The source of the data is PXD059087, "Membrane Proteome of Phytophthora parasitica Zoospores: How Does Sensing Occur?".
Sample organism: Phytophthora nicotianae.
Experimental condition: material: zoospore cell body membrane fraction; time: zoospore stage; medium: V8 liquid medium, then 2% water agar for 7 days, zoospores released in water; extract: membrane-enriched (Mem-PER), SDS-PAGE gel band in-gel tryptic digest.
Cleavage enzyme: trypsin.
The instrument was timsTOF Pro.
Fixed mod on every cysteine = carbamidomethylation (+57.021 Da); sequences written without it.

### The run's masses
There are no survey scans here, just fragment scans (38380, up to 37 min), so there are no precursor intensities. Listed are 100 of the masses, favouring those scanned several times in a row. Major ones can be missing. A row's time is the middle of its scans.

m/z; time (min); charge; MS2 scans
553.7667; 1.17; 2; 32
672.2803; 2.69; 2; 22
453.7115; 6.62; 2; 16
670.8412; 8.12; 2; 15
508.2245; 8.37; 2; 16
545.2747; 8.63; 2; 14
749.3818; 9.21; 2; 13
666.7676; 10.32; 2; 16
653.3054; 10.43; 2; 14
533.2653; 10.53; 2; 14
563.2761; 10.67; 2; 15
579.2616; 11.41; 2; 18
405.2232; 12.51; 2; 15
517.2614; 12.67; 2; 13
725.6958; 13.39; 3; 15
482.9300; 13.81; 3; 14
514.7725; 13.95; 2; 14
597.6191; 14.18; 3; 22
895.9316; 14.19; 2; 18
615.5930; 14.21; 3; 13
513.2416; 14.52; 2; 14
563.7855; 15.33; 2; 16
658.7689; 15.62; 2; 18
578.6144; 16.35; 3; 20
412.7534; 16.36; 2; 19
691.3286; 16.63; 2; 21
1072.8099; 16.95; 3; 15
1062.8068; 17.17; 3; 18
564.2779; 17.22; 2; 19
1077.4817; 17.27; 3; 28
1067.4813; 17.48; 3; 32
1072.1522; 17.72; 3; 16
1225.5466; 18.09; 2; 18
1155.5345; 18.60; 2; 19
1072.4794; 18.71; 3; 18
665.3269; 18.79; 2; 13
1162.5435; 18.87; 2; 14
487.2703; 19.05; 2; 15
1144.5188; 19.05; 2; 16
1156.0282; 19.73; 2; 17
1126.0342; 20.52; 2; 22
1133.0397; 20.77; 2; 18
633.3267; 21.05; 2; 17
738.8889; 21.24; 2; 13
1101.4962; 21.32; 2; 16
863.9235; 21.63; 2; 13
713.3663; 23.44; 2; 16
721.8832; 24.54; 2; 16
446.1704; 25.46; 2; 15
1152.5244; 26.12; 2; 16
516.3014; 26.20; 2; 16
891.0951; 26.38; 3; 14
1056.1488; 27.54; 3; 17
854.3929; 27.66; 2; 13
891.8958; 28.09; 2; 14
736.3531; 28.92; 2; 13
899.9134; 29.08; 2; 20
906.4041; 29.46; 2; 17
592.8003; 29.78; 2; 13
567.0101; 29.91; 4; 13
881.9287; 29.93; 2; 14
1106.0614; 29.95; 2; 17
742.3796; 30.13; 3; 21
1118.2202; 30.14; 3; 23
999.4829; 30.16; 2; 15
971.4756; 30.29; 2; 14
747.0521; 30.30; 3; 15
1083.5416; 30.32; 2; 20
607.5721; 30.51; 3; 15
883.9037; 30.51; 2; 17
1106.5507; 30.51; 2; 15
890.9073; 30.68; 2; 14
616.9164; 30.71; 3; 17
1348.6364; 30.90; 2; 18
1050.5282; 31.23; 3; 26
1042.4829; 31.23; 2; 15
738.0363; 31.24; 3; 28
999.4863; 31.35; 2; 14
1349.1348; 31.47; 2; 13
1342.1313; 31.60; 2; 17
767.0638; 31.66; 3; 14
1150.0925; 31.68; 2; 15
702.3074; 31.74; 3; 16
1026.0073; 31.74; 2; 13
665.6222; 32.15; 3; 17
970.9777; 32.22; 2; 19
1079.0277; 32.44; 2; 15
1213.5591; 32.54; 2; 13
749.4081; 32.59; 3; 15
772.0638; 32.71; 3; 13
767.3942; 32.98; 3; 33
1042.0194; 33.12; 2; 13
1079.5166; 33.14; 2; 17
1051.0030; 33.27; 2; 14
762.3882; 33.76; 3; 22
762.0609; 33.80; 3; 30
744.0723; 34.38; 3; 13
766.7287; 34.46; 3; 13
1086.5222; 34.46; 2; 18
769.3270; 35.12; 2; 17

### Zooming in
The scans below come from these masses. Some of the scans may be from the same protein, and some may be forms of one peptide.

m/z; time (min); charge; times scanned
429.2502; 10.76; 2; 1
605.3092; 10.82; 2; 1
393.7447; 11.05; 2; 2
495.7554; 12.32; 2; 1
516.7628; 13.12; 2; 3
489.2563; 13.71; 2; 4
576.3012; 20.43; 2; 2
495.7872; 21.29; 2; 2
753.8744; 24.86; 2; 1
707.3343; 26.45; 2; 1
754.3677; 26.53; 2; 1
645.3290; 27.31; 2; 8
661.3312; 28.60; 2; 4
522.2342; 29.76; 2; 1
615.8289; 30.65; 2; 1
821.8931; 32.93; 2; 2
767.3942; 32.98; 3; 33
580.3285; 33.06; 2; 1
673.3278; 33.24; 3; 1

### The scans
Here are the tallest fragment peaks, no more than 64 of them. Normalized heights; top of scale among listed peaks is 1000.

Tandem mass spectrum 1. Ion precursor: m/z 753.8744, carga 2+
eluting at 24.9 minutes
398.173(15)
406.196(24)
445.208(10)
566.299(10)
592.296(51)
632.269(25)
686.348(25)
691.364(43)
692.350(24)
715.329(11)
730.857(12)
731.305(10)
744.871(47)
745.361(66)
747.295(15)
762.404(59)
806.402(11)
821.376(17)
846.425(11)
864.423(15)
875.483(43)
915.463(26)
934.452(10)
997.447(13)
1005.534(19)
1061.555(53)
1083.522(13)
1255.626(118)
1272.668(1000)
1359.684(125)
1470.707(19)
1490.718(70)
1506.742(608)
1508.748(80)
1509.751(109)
Fragment ions: 406.196 y4, 592.296 y6 +SV, 691.364 y7 +V, 762.404 y8 +A, 875.483 y9 +L, 1061.555 y11 +GE, 1272.668 y13 +PN, 1359.684 y14 +S, 632.269 b6, 745.361 b7 +L, 915.463 b9 +AV, 1255.626 y13-NH3, 744.871 precursor-H2O²⁺
Potential peptides:
  FSPNGELAVSVGSDK (near certain, 99%)

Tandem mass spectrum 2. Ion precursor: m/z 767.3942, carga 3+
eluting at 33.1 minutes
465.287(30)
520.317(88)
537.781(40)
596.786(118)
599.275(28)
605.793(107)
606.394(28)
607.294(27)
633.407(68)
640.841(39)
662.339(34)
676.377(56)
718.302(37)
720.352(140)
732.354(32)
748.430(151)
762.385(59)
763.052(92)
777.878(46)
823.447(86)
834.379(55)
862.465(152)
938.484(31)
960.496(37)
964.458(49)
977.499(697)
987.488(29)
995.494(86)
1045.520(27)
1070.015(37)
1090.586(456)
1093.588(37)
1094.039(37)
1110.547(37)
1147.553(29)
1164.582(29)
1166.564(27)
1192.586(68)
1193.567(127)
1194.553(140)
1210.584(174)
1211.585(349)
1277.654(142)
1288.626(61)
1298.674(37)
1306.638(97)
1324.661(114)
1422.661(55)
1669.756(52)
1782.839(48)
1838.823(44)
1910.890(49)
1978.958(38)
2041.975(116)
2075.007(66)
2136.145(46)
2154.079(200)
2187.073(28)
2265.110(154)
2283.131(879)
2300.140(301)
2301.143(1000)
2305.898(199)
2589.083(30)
Fragment ions: no ion series assigned
Potential peptides: unassigned
Seems to contain ions of: IITHPNFNGNTLDNDIM(ox)LIK (3+), giving 520.317 y4, 676.377 b6, 748.430 y6, 823.447 b7, 862.465 y7, 977.499 y8, 1090.586 y9

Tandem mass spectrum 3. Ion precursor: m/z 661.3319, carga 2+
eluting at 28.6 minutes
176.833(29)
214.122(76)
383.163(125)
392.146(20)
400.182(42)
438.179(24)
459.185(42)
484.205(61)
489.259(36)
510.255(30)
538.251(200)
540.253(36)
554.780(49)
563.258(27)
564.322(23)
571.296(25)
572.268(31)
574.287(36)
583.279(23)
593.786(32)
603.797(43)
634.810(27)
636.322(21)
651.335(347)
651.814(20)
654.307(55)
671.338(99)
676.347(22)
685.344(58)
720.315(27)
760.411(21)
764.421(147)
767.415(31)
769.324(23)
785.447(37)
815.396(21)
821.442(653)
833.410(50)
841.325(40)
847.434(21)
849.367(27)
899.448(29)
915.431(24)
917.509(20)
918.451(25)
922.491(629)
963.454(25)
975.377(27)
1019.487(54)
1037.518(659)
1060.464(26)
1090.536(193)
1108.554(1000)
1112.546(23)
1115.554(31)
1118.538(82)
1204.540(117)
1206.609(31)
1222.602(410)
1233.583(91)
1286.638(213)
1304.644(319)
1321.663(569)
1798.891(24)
Fragment ions: 538.251 y4, 651.335 y5 +I, 764.421 y6 +L, 821.442 y7 +G, 922.491 y8 +T, 1037.518 y9 +D, 1108.554 y10 +A, 554.780 y10²⁺, 1222.602 y11 +N, 214.122 b2 +VN, 400.182 b4 +AD, 671.338 b7 +TGL, 899.448 b9 +ID, 510.255 y9-H2O²⁺, 1090.536 y10-H2O, 484.205 b5-NH3, 654.307 b7-NH3, 1321.663 precursor, 392.146 internal DFE
Potential peptides:
  VNADTGLIDFEK (near certain, 99%)

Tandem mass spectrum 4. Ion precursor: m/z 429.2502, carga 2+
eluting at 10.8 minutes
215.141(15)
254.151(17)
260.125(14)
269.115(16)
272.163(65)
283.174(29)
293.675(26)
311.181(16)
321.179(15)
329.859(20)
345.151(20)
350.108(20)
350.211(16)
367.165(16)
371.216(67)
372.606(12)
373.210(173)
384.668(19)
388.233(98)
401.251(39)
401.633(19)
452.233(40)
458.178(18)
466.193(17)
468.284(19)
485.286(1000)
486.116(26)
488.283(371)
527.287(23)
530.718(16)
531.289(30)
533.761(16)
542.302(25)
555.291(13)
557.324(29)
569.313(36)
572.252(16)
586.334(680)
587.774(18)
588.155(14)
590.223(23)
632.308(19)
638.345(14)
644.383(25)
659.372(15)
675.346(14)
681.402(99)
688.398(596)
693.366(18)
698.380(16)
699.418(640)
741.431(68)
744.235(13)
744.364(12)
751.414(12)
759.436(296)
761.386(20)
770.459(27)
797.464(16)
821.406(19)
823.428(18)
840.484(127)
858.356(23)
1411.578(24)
Fragment ions: 388.233 y4, 485.286 y5 +P, 586.334 y6 +T, 699.418 y7 +L, 350.211 y7²⁺, 770.459 y8 +A, 272.163 b3 +SAL, 373.210 b4 +T, 527.287 b6 +PG, 569.313 y6-NH3, 681.402 y7-H2O, 254.151 b3-H2O, 215.141 internal LT
Potential peptides:
  SALTPGGVR (very likely, 90%)

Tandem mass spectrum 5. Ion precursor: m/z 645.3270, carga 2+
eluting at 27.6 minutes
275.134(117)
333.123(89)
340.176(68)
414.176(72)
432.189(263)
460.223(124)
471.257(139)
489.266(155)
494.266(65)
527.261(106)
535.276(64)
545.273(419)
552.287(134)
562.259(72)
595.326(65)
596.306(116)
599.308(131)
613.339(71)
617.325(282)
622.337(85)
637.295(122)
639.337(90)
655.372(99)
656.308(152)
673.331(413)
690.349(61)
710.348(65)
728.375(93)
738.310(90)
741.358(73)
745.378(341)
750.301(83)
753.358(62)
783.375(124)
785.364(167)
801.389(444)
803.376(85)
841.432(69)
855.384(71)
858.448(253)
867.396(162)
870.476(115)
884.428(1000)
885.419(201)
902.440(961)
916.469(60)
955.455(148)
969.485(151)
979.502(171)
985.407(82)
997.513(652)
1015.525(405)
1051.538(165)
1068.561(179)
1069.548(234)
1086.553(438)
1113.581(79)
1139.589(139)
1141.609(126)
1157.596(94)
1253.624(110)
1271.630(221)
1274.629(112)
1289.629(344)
Fragment ions: no ion series assigned
Potential peptides: unknown

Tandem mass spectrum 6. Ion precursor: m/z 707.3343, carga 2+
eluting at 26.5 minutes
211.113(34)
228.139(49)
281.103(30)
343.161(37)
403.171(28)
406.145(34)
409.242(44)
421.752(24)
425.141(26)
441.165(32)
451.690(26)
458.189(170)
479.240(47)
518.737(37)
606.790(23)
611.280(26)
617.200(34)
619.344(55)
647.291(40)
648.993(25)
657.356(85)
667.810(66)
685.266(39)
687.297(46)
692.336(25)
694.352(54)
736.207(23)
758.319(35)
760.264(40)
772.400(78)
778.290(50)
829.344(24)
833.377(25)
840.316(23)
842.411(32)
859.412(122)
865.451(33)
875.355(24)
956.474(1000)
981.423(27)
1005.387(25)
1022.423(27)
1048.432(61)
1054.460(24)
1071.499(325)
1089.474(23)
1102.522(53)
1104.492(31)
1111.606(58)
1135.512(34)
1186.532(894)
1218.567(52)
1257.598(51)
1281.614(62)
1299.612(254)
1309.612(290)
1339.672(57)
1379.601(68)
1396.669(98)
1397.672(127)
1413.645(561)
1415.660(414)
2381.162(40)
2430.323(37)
Fragment ions: 409.242 y3 +VYK, 657.356 y5 +TF, 772.400 y6 +D, 859.412 y7 +S, 956.474 y8 +P, 1071.499 y9 +D, 1186.532 y10 +D, 1299.612 y11 +L, 343.161 b3 +NLD, 458.189 b4 +D, 1104.492 b10, 1054.460 y9-NH3, 1281.614 y11-H2O, 441.165 b4-NH3
Potential peptides:
  NLDDPSDTFVYK (near certain, 99%)

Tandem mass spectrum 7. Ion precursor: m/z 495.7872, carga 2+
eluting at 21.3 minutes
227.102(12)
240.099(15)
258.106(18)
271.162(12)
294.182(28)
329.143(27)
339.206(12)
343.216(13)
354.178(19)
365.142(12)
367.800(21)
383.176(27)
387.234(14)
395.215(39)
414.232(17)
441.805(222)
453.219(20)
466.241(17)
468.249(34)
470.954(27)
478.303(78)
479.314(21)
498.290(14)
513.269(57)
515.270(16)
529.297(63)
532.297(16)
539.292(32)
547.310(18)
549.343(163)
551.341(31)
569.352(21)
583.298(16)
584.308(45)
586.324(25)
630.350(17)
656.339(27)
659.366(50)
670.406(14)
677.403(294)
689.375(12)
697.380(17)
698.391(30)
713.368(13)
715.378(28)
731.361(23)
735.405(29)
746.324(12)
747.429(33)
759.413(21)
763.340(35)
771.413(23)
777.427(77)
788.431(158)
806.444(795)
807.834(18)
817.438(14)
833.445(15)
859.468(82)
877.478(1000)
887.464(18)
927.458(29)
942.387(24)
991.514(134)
Fragment ions: 294.182 y2 +FK, 478.303 y4 +AL, 549.343 y5 +A, 677.403 y6 +Q, 339.206 y6²⁺, 806.444 y7 +E, 877.478 y8 +A, 513.269 b5, 584.308 b6 +A, 697.380 b7 +L, 788.431 y7-H2O, 395.215 y7-NH3²⁺, 859.468 y8-H2O
Potential peptides:
  LAEQAALFK (near certain, 99%)

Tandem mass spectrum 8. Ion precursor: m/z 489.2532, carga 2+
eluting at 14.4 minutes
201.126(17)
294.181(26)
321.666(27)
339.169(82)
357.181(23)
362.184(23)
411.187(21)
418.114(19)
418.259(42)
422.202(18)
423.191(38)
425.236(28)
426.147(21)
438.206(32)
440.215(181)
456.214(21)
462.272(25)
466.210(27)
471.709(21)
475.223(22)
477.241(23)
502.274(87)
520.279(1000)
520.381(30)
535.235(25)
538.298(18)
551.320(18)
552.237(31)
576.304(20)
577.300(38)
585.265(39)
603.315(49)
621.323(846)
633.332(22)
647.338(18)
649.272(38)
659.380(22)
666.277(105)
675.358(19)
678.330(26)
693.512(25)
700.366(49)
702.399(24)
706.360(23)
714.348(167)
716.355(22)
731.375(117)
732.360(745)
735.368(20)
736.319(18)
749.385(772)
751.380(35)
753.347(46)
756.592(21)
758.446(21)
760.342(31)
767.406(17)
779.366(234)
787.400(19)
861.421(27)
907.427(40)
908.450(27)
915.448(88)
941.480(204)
Fragment ions: 294.181 y2 +FK, 520.279 y4 +PE, 621.323 y5 +T, 749.385 y6 +Q, 357.181 b3 +EVQ, 502.274 y4-H2O, 603.315 y5-H2O, 731.375 y6-H2O, 732.360 y6-NH3, 339.169 b3-H2O, 440.215 b4-H2O, 201.126 a2, 475.223 internal TPEF
Potential peptides:
  EVQTPEFK (likely, 80%)

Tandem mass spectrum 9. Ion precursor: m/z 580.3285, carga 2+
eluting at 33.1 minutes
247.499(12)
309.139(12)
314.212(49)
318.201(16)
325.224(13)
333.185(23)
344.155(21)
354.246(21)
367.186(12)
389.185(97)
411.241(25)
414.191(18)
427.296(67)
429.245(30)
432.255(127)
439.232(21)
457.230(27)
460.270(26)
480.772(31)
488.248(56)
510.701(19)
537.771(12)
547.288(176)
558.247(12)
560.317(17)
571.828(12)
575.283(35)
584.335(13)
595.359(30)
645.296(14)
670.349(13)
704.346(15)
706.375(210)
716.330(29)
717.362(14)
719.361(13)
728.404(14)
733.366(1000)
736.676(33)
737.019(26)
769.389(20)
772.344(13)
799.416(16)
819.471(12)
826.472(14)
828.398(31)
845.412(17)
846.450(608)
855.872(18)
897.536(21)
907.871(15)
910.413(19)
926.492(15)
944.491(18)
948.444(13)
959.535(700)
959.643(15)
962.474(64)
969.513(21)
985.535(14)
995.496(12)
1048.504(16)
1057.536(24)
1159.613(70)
Fragment ions: 333.185 y3 +ASR, 432.255 y4 +V, 547.288 y5 +D, 733.366 y6 +W, 367.186 y6²⁺, 846.450 y7 +L, 959.535 y8 +L, 314.212 b3 +TVL, 427.296 b4 +L, 728.404 b6 +WD, 985.535 b9 +VAS, 716.330 y6-NH3, 595.359 b5-H2O
Potential peptides:
  TVLLWDVASR (near certain, 99%)

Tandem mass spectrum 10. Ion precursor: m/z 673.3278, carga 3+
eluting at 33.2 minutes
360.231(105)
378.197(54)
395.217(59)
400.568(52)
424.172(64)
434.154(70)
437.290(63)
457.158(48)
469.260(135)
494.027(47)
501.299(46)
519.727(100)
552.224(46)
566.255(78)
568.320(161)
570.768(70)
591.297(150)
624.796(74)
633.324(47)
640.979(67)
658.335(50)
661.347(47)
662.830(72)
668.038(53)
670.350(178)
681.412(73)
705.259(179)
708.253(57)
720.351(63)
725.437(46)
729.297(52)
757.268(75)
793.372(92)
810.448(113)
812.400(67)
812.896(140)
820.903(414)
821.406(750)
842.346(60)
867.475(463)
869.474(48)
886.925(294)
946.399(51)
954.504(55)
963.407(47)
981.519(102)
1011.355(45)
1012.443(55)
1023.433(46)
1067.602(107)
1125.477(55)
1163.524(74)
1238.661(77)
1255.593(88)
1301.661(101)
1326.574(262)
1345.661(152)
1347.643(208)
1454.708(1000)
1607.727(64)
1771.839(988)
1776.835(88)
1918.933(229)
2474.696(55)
Fragment ions: 469.260 y4, 568.320 y5 +V, 681.412 y6 +I, 810.448 y7 +E, 867.475 y8 +G, 1067.602 y10 +SI, 1238.661 y12 +GN, 670.350 y13²⁺ +T, 1454.708 y14 +D, 820.903 y15²⁺ +W, 1771.839 y16 +M, 1918.933 y17 +F, 661.347 y13-H2O²⁺, 812.400 y15-NH3²⁺, 821.406 y15²⁺+i
Potential peptides:
  VFMWDTGNSIGEIVGHQK (near certain, 99%)

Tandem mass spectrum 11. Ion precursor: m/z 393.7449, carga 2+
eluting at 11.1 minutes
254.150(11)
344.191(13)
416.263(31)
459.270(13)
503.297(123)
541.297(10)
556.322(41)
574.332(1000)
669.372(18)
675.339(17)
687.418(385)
Fragment ions: 416.263 y3 +IQR, 503.297 y4 +S, 574.332 y5 +A, 687.418 y6 +L, 556.322 y5-H2O
Potential peptides:
  VLASIQR (very likely, 90%)

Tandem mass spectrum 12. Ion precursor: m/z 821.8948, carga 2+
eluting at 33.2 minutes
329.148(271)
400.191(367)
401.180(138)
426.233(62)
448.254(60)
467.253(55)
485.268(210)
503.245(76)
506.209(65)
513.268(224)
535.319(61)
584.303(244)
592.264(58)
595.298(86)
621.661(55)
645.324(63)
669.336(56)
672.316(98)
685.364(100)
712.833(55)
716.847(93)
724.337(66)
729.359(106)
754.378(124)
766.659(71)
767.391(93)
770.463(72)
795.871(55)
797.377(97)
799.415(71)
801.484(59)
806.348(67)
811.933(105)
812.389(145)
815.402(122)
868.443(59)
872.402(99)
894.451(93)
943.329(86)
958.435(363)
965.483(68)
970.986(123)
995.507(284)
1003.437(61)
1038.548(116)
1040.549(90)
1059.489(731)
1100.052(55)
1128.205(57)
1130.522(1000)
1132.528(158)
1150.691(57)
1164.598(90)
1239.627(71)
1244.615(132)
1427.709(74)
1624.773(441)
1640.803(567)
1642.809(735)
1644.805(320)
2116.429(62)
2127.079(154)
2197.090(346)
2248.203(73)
Fragment ions: 448.254 y4, 595.298 y5 +M(ox), 724.337 y6 +E, 958.435 y8 +SF, 1059.489 y9 +T, 1130.522 y10 +A, 329.148 b3 +DVN, 513.268 b5 +AL, 584.303 b6 +A, 685.364 b7 +T, 754.378 b8-H2O
Potential peptides:
  DVNALATSFEM(ox)PGFK (near certain, 99%)
Probably mixed in: YTAGQSCADDKLLGITTYLADGK (3+), giving 767.391 y7, 868.443 y8, 1038.548 y10, 2197.090 y21

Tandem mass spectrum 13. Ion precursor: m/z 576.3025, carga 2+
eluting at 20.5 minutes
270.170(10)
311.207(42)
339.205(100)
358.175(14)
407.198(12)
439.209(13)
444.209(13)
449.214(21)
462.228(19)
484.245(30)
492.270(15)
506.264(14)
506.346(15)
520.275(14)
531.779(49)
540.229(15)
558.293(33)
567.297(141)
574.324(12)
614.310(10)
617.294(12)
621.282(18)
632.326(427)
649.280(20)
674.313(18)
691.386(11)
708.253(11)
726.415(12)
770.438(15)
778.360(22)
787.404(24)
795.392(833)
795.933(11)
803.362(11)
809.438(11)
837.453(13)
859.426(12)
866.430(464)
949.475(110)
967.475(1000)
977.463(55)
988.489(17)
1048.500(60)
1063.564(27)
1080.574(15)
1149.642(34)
Fragment ions: 462.228 y4, 632.326 y6 +GL, 795.392 y7 +Y, 866.430 y8 +A, 967.475 y9 +T, 484.245 y9²⁺, 1080.574 y10 +L, 520.275 b5, 444.209 y4-H2O, 614.310 y6-H2O, 778.360 y7-NH3, 949.475 y9-H2O, 531.779 y10-H2O²⁺, 339.205 b4-H2O, 787.404 b8-H2O, 567.297 precursor-H2O²⁺
Potential peptides:
  ALTAYGLDAEK (near certain, 99%)

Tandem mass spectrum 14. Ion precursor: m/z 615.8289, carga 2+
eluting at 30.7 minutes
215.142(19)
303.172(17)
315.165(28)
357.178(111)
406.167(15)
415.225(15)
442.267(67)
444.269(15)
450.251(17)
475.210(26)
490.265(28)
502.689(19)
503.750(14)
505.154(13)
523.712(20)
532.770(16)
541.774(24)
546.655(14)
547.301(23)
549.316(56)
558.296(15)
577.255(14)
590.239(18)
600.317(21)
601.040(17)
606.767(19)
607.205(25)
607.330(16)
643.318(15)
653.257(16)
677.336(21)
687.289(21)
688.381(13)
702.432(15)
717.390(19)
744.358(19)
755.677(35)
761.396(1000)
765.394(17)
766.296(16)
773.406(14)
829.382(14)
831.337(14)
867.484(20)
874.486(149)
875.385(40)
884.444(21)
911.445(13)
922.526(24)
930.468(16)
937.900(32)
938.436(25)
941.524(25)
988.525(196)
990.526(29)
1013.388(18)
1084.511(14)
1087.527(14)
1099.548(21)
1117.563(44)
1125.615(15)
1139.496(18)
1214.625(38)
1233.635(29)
Fragment ions: 450.251 y3 +FQR, 549.316 y4 +V, 761.396 y6 +PD, 874.486 y7 +L, 988.525 y8 +N, 1117.563 y9 +E, 357.178 b3 +LEN, 1099.548 y9-H2O, 911.445 b8-NH3, 215.142 a2
Potential peptides:
  LENLPDVFQR (near certain, 99%)

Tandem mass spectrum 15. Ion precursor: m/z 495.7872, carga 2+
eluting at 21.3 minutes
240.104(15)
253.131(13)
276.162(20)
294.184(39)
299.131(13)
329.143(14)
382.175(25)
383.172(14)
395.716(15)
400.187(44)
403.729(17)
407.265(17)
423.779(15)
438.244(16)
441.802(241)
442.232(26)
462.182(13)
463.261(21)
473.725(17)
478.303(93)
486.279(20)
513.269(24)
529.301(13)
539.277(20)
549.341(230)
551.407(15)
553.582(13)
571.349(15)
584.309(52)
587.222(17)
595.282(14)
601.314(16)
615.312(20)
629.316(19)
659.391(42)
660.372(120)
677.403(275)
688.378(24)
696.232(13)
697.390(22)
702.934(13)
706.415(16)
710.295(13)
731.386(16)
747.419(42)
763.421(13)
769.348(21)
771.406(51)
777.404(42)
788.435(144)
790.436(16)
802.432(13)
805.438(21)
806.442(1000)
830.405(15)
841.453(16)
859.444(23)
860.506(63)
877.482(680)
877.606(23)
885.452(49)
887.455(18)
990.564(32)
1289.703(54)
The same precursor as scan 7 and at about the same time. Recurring here: scan 7's b6, b7, y2, y4, y5, y6, y7 and y8.
Fragment ions: 294.184 y2 +FK, 407.265 y3 +L, 478.303 y4 +A, 549.341 y5 +A, 677.403 y6 +Q, 806.442 y7 +E, 403.729 y7²⁺, 877.482 y8 +A, 442.232 b4, 513.269 b5 +A, 584.309 b6 +A, 697.390 b7 +L, 660.372 y6-NH3, 788.435 y7-H2O, 990.564 precursor, 400.187 internal AEQA
Potential peptides:
  LAEQAALFK (near certain, 99%)

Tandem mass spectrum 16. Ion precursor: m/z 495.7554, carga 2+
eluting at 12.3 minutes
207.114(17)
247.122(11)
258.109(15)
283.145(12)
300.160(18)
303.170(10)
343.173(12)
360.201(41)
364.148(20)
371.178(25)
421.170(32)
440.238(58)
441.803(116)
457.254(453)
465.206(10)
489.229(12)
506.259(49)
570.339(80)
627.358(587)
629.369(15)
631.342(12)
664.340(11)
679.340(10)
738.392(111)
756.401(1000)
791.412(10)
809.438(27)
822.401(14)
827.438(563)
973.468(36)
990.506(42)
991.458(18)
Fragment ions: 360.201 y3 +NAR, 457.254 y4 +P, 570.339 y5 +L, 627.358 y6 +G, 756.401 y7 +E, 827.438 y8 +A, 364.148 b3 +YAE, 421.170 b4 +G, 343.173 y3-NH3, 738.392 y7-H2O, 809.438 y8-H2O, 207.114 a2, 990.506 precursor, 258.109 internal AEG
Potential peptides:
  YAEGLPNAR (near certain, 99%)

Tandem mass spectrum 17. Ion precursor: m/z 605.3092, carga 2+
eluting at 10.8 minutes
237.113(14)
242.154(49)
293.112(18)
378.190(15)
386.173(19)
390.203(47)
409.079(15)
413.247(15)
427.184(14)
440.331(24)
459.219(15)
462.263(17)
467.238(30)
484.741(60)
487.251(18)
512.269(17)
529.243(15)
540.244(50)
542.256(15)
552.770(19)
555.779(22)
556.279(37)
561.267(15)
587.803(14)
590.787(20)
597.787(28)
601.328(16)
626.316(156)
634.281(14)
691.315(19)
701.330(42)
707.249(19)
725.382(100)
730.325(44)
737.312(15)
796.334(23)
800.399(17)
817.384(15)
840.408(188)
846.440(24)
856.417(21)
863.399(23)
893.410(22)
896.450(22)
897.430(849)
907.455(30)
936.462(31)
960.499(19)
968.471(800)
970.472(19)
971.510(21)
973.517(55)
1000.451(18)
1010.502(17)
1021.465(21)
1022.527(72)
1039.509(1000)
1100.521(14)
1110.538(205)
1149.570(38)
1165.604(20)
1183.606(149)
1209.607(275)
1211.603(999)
Fragment ions: 512.269 y4, 626.316 y5 +N, 725.382 y6 +V, 840.408 y7 +D, 897.430 y8 +G, 968.471 y9 +A, 484.741 y9²⁺, 1039.509 y10 +A, 1110.538 y11 +A, 555.779 y11²⁺, 242.154 b3 +VAA, 1209.607 precursor
Potential peptides:
  VAAAGDVNTTYK (near certain, 99%)

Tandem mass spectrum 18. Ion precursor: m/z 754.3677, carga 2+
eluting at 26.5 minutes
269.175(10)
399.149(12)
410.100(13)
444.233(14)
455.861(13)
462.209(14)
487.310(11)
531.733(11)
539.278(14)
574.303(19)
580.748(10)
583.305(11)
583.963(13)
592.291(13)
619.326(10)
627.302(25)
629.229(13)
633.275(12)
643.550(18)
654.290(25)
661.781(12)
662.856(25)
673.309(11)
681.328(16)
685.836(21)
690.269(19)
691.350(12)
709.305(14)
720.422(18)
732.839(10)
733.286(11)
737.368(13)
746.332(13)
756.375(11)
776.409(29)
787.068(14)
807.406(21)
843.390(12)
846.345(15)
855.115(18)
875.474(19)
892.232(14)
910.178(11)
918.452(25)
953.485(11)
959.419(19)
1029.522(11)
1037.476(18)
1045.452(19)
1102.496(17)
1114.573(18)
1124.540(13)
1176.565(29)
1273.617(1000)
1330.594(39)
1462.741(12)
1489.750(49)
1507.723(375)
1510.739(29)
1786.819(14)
Fragment ions: 592.291 y6, 691.350 y7 +V, 875.474 y9 +LA, 1176.565 y12 +N(deam)GE, 1273.617 y13 +P, 746.332 b7, 1507.723 precursor, 399.149 internal PN(deam)GE
Potential peptides:
  FSPN(deam)GELAVSVGSDK (toss-up, 45%)

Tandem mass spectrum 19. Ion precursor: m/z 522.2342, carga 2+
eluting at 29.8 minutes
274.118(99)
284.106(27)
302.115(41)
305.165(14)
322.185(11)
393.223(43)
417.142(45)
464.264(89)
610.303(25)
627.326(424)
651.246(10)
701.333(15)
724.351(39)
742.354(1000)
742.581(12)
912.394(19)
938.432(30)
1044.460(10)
Fragment ions: 322.185 y2 +FR, 393.223 y3 +A, 464.264 y4 +A, 627.326 y5 +Y, 742.354 y6 +D, 302.115 b2 +DW, 417.142 b3 +D, 651.246 b5 +YA, 305.165 y2-NH3, 610.303 y5-NH3, 724.351 y6-H2O, 284.106 b2-H2O, 274.118 a2
Potential peptides:
  DWDYAAFR (near certain, 99%)

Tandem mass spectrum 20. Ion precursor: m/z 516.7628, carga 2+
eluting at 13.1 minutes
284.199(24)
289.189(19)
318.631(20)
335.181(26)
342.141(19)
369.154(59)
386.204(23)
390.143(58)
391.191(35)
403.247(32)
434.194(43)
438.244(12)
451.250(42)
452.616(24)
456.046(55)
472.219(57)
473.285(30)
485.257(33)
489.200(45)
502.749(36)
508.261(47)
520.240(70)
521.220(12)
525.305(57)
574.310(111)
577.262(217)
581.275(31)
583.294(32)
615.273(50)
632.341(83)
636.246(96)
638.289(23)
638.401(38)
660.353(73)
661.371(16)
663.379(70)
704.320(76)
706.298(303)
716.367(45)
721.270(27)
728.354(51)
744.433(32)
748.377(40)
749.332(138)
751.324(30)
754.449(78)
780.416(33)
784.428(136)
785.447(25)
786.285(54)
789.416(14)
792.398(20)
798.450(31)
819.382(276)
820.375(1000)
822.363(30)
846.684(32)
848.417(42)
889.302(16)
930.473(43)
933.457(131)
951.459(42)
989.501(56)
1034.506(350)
Fragment ions: 434.194 y4, 521.220 y5 +S, 636.246 y6 +D, 318.631 y6²⁺, 749.332 y7 +I, 820.375 y8 +A, 933.457 y9 +I, 284.199 b3 +VIA, 508.261 precursor-NH3²⁺
Potential peptides:
  VIAIDSGDDK (very likely, 90%)

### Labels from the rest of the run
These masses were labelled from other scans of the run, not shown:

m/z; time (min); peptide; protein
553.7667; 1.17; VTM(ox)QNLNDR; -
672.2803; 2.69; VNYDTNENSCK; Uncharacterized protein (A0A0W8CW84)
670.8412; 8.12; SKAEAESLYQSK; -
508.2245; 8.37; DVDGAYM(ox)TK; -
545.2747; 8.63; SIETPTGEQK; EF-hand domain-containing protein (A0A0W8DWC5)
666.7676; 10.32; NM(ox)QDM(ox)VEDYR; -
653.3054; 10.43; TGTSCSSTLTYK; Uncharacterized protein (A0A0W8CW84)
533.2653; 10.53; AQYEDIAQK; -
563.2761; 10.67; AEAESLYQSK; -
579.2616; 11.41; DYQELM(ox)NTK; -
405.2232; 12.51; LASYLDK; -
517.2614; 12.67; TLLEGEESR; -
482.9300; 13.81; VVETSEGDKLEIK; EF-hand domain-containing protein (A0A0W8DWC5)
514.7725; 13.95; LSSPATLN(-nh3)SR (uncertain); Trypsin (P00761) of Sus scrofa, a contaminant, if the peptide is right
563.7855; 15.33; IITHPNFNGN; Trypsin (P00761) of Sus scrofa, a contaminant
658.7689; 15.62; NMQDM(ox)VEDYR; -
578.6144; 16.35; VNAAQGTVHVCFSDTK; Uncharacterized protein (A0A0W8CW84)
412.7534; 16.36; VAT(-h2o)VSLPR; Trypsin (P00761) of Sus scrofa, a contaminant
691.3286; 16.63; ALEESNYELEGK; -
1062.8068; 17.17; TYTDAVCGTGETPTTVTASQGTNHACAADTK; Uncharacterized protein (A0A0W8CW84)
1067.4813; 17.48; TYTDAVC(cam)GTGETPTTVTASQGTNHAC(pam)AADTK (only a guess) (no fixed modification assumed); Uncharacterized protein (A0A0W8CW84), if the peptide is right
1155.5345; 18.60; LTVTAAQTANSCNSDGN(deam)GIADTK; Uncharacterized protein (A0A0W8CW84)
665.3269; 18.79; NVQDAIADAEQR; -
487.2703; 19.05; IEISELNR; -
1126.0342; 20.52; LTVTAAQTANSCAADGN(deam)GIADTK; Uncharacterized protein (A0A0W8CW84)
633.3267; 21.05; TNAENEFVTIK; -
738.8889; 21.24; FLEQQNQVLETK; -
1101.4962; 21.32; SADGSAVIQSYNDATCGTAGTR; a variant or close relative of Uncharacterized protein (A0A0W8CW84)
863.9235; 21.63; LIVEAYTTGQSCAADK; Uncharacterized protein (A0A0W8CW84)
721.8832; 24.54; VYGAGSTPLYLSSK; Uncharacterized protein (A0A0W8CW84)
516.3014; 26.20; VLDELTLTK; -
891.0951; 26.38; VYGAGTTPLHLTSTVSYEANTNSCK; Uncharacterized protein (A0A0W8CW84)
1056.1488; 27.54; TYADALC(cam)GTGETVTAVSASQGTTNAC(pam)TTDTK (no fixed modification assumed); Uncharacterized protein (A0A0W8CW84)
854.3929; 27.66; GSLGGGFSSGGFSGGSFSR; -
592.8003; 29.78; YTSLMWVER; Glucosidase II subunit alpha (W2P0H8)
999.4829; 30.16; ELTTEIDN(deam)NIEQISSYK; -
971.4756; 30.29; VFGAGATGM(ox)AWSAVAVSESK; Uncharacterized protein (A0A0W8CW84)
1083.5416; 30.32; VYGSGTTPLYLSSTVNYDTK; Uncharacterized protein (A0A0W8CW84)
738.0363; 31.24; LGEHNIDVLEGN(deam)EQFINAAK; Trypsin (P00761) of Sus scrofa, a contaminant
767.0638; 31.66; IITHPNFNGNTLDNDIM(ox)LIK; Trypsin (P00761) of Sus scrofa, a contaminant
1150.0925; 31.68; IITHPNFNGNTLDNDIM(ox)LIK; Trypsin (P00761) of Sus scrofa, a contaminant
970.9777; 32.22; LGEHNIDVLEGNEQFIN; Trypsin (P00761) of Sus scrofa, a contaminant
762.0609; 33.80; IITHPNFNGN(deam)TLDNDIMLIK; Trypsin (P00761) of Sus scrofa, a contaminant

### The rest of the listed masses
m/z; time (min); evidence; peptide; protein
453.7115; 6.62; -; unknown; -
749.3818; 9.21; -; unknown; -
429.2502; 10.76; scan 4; SALTPGGVR; Serine hydroxymethyltransferase (W2HF16)
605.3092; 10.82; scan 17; VAAAGDVNTTYK; alcohol dehydrogenase (W2M0F0)
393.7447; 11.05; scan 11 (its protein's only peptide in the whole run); VLASIQR; nad1 (rests on one peptide)
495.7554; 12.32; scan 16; YAEGLPNAR; Serine hydroxymethyltransferase (W2HF16)
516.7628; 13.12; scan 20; VIAIDSGDDK; alcohol dehydrogenase (W2M0F0)
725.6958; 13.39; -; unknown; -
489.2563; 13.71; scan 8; EVQTPEFK (uncertain); Serine hydroxymethyltransferase (W2HF16), if the peptide is right
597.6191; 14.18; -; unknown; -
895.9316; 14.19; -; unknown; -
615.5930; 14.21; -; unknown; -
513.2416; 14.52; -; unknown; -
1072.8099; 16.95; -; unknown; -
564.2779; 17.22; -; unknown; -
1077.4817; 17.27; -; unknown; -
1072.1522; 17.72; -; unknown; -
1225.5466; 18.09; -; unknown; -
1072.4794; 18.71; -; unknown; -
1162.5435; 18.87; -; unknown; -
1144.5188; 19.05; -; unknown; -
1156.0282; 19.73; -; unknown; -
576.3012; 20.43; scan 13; ALTAYGLDAEK; Serine hydroxymethyltransferase (W2HF16)
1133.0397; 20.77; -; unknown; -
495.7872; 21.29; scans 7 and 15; LAEQAALFK; Serine hydroxymethyltransferase (W2HF16)
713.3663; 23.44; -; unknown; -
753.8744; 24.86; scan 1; FSPNGELAVSVGSDK; Uncharacterized protein (W2HRS3)
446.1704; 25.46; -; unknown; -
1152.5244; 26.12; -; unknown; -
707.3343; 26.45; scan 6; NLDDPSDTFVYK; Uncharacterized protein (W2HRS3)
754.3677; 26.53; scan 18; FSPN(deam)GELAVSVGSDK (only a guess); Uncharacterized protein (W2HRS3), if the peptide is right
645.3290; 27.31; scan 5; unknown; -
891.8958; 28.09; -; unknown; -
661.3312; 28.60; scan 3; VNADTGLIDFEK; Serine hydroxymethyltransferase (W2HF16)
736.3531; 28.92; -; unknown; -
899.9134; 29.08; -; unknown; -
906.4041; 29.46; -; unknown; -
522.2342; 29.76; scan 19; DWDYAAFR; Serine hydroxymethyltransferase (W2HF16)
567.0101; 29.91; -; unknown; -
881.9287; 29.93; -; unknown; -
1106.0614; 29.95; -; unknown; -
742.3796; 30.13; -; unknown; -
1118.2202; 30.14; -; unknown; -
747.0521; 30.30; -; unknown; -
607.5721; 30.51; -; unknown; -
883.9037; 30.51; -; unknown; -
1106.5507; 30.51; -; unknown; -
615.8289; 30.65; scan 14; LENLPDVFQR; alcohol dehydrogenase (W2M0F0)
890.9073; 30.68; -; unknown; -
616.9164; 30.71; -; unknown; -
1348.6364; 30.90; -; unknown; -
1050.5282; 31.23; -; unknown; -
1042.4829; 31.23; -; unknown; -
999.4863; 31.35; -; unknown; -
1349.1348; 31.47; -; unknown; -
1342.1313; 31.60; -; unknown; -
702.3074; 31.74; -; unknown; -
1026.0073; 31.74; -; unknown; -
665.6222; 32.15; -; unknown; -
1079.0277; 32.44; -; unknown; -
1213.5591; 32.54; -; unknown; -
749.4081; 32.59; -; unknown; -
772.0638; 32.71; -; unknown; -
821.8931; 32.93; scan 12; DVNALATSFEM(ox)PGFK; Serine hydroxymethyltransferase (W2HF16)
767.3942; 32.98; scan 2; unknown; -
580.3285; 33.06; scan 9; TVLLWDVASR; Uncharacterized protein (W2HRS3)
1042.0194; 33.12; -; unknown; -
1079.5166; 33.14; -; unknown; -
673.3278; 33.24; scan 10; VFMWDTGNSIGEIVGHQK; Uncharacterized protein (W2HRS3)
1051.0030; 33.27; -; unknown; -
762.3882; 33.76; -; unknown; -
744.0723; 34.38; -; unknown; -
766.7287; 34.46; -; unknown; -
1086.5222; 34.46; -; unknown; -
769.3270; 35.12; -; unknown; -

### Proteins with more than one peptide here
- Scans 1, 6, 9 and 10: 4 peptides of Uncharacterized protein (L915_00261, W2HRS3). These scans cover residues 55-66, 141-158, 209-223 and 267-276 of its 612 residues. Scan 18 may belong here too.
- Scans 3, 4, 7, 12, 13, 15, 16 and 19: 7 peptides of Serine hydroxymethyltransferase (L914_03645, W2HF16). These scans cover residues 56-64, 83-93, 163-183, 197-204, 371-379 and 439-453 of its 464 residues. Scan 8 may belong here too.
- Scans 14, 17 and 20: 3 peptides of alcohol dehydrogenase (L917_00526, W2M0F0). These scans cover residues 263-272, 373-384 and 388-397 of its 412 residues.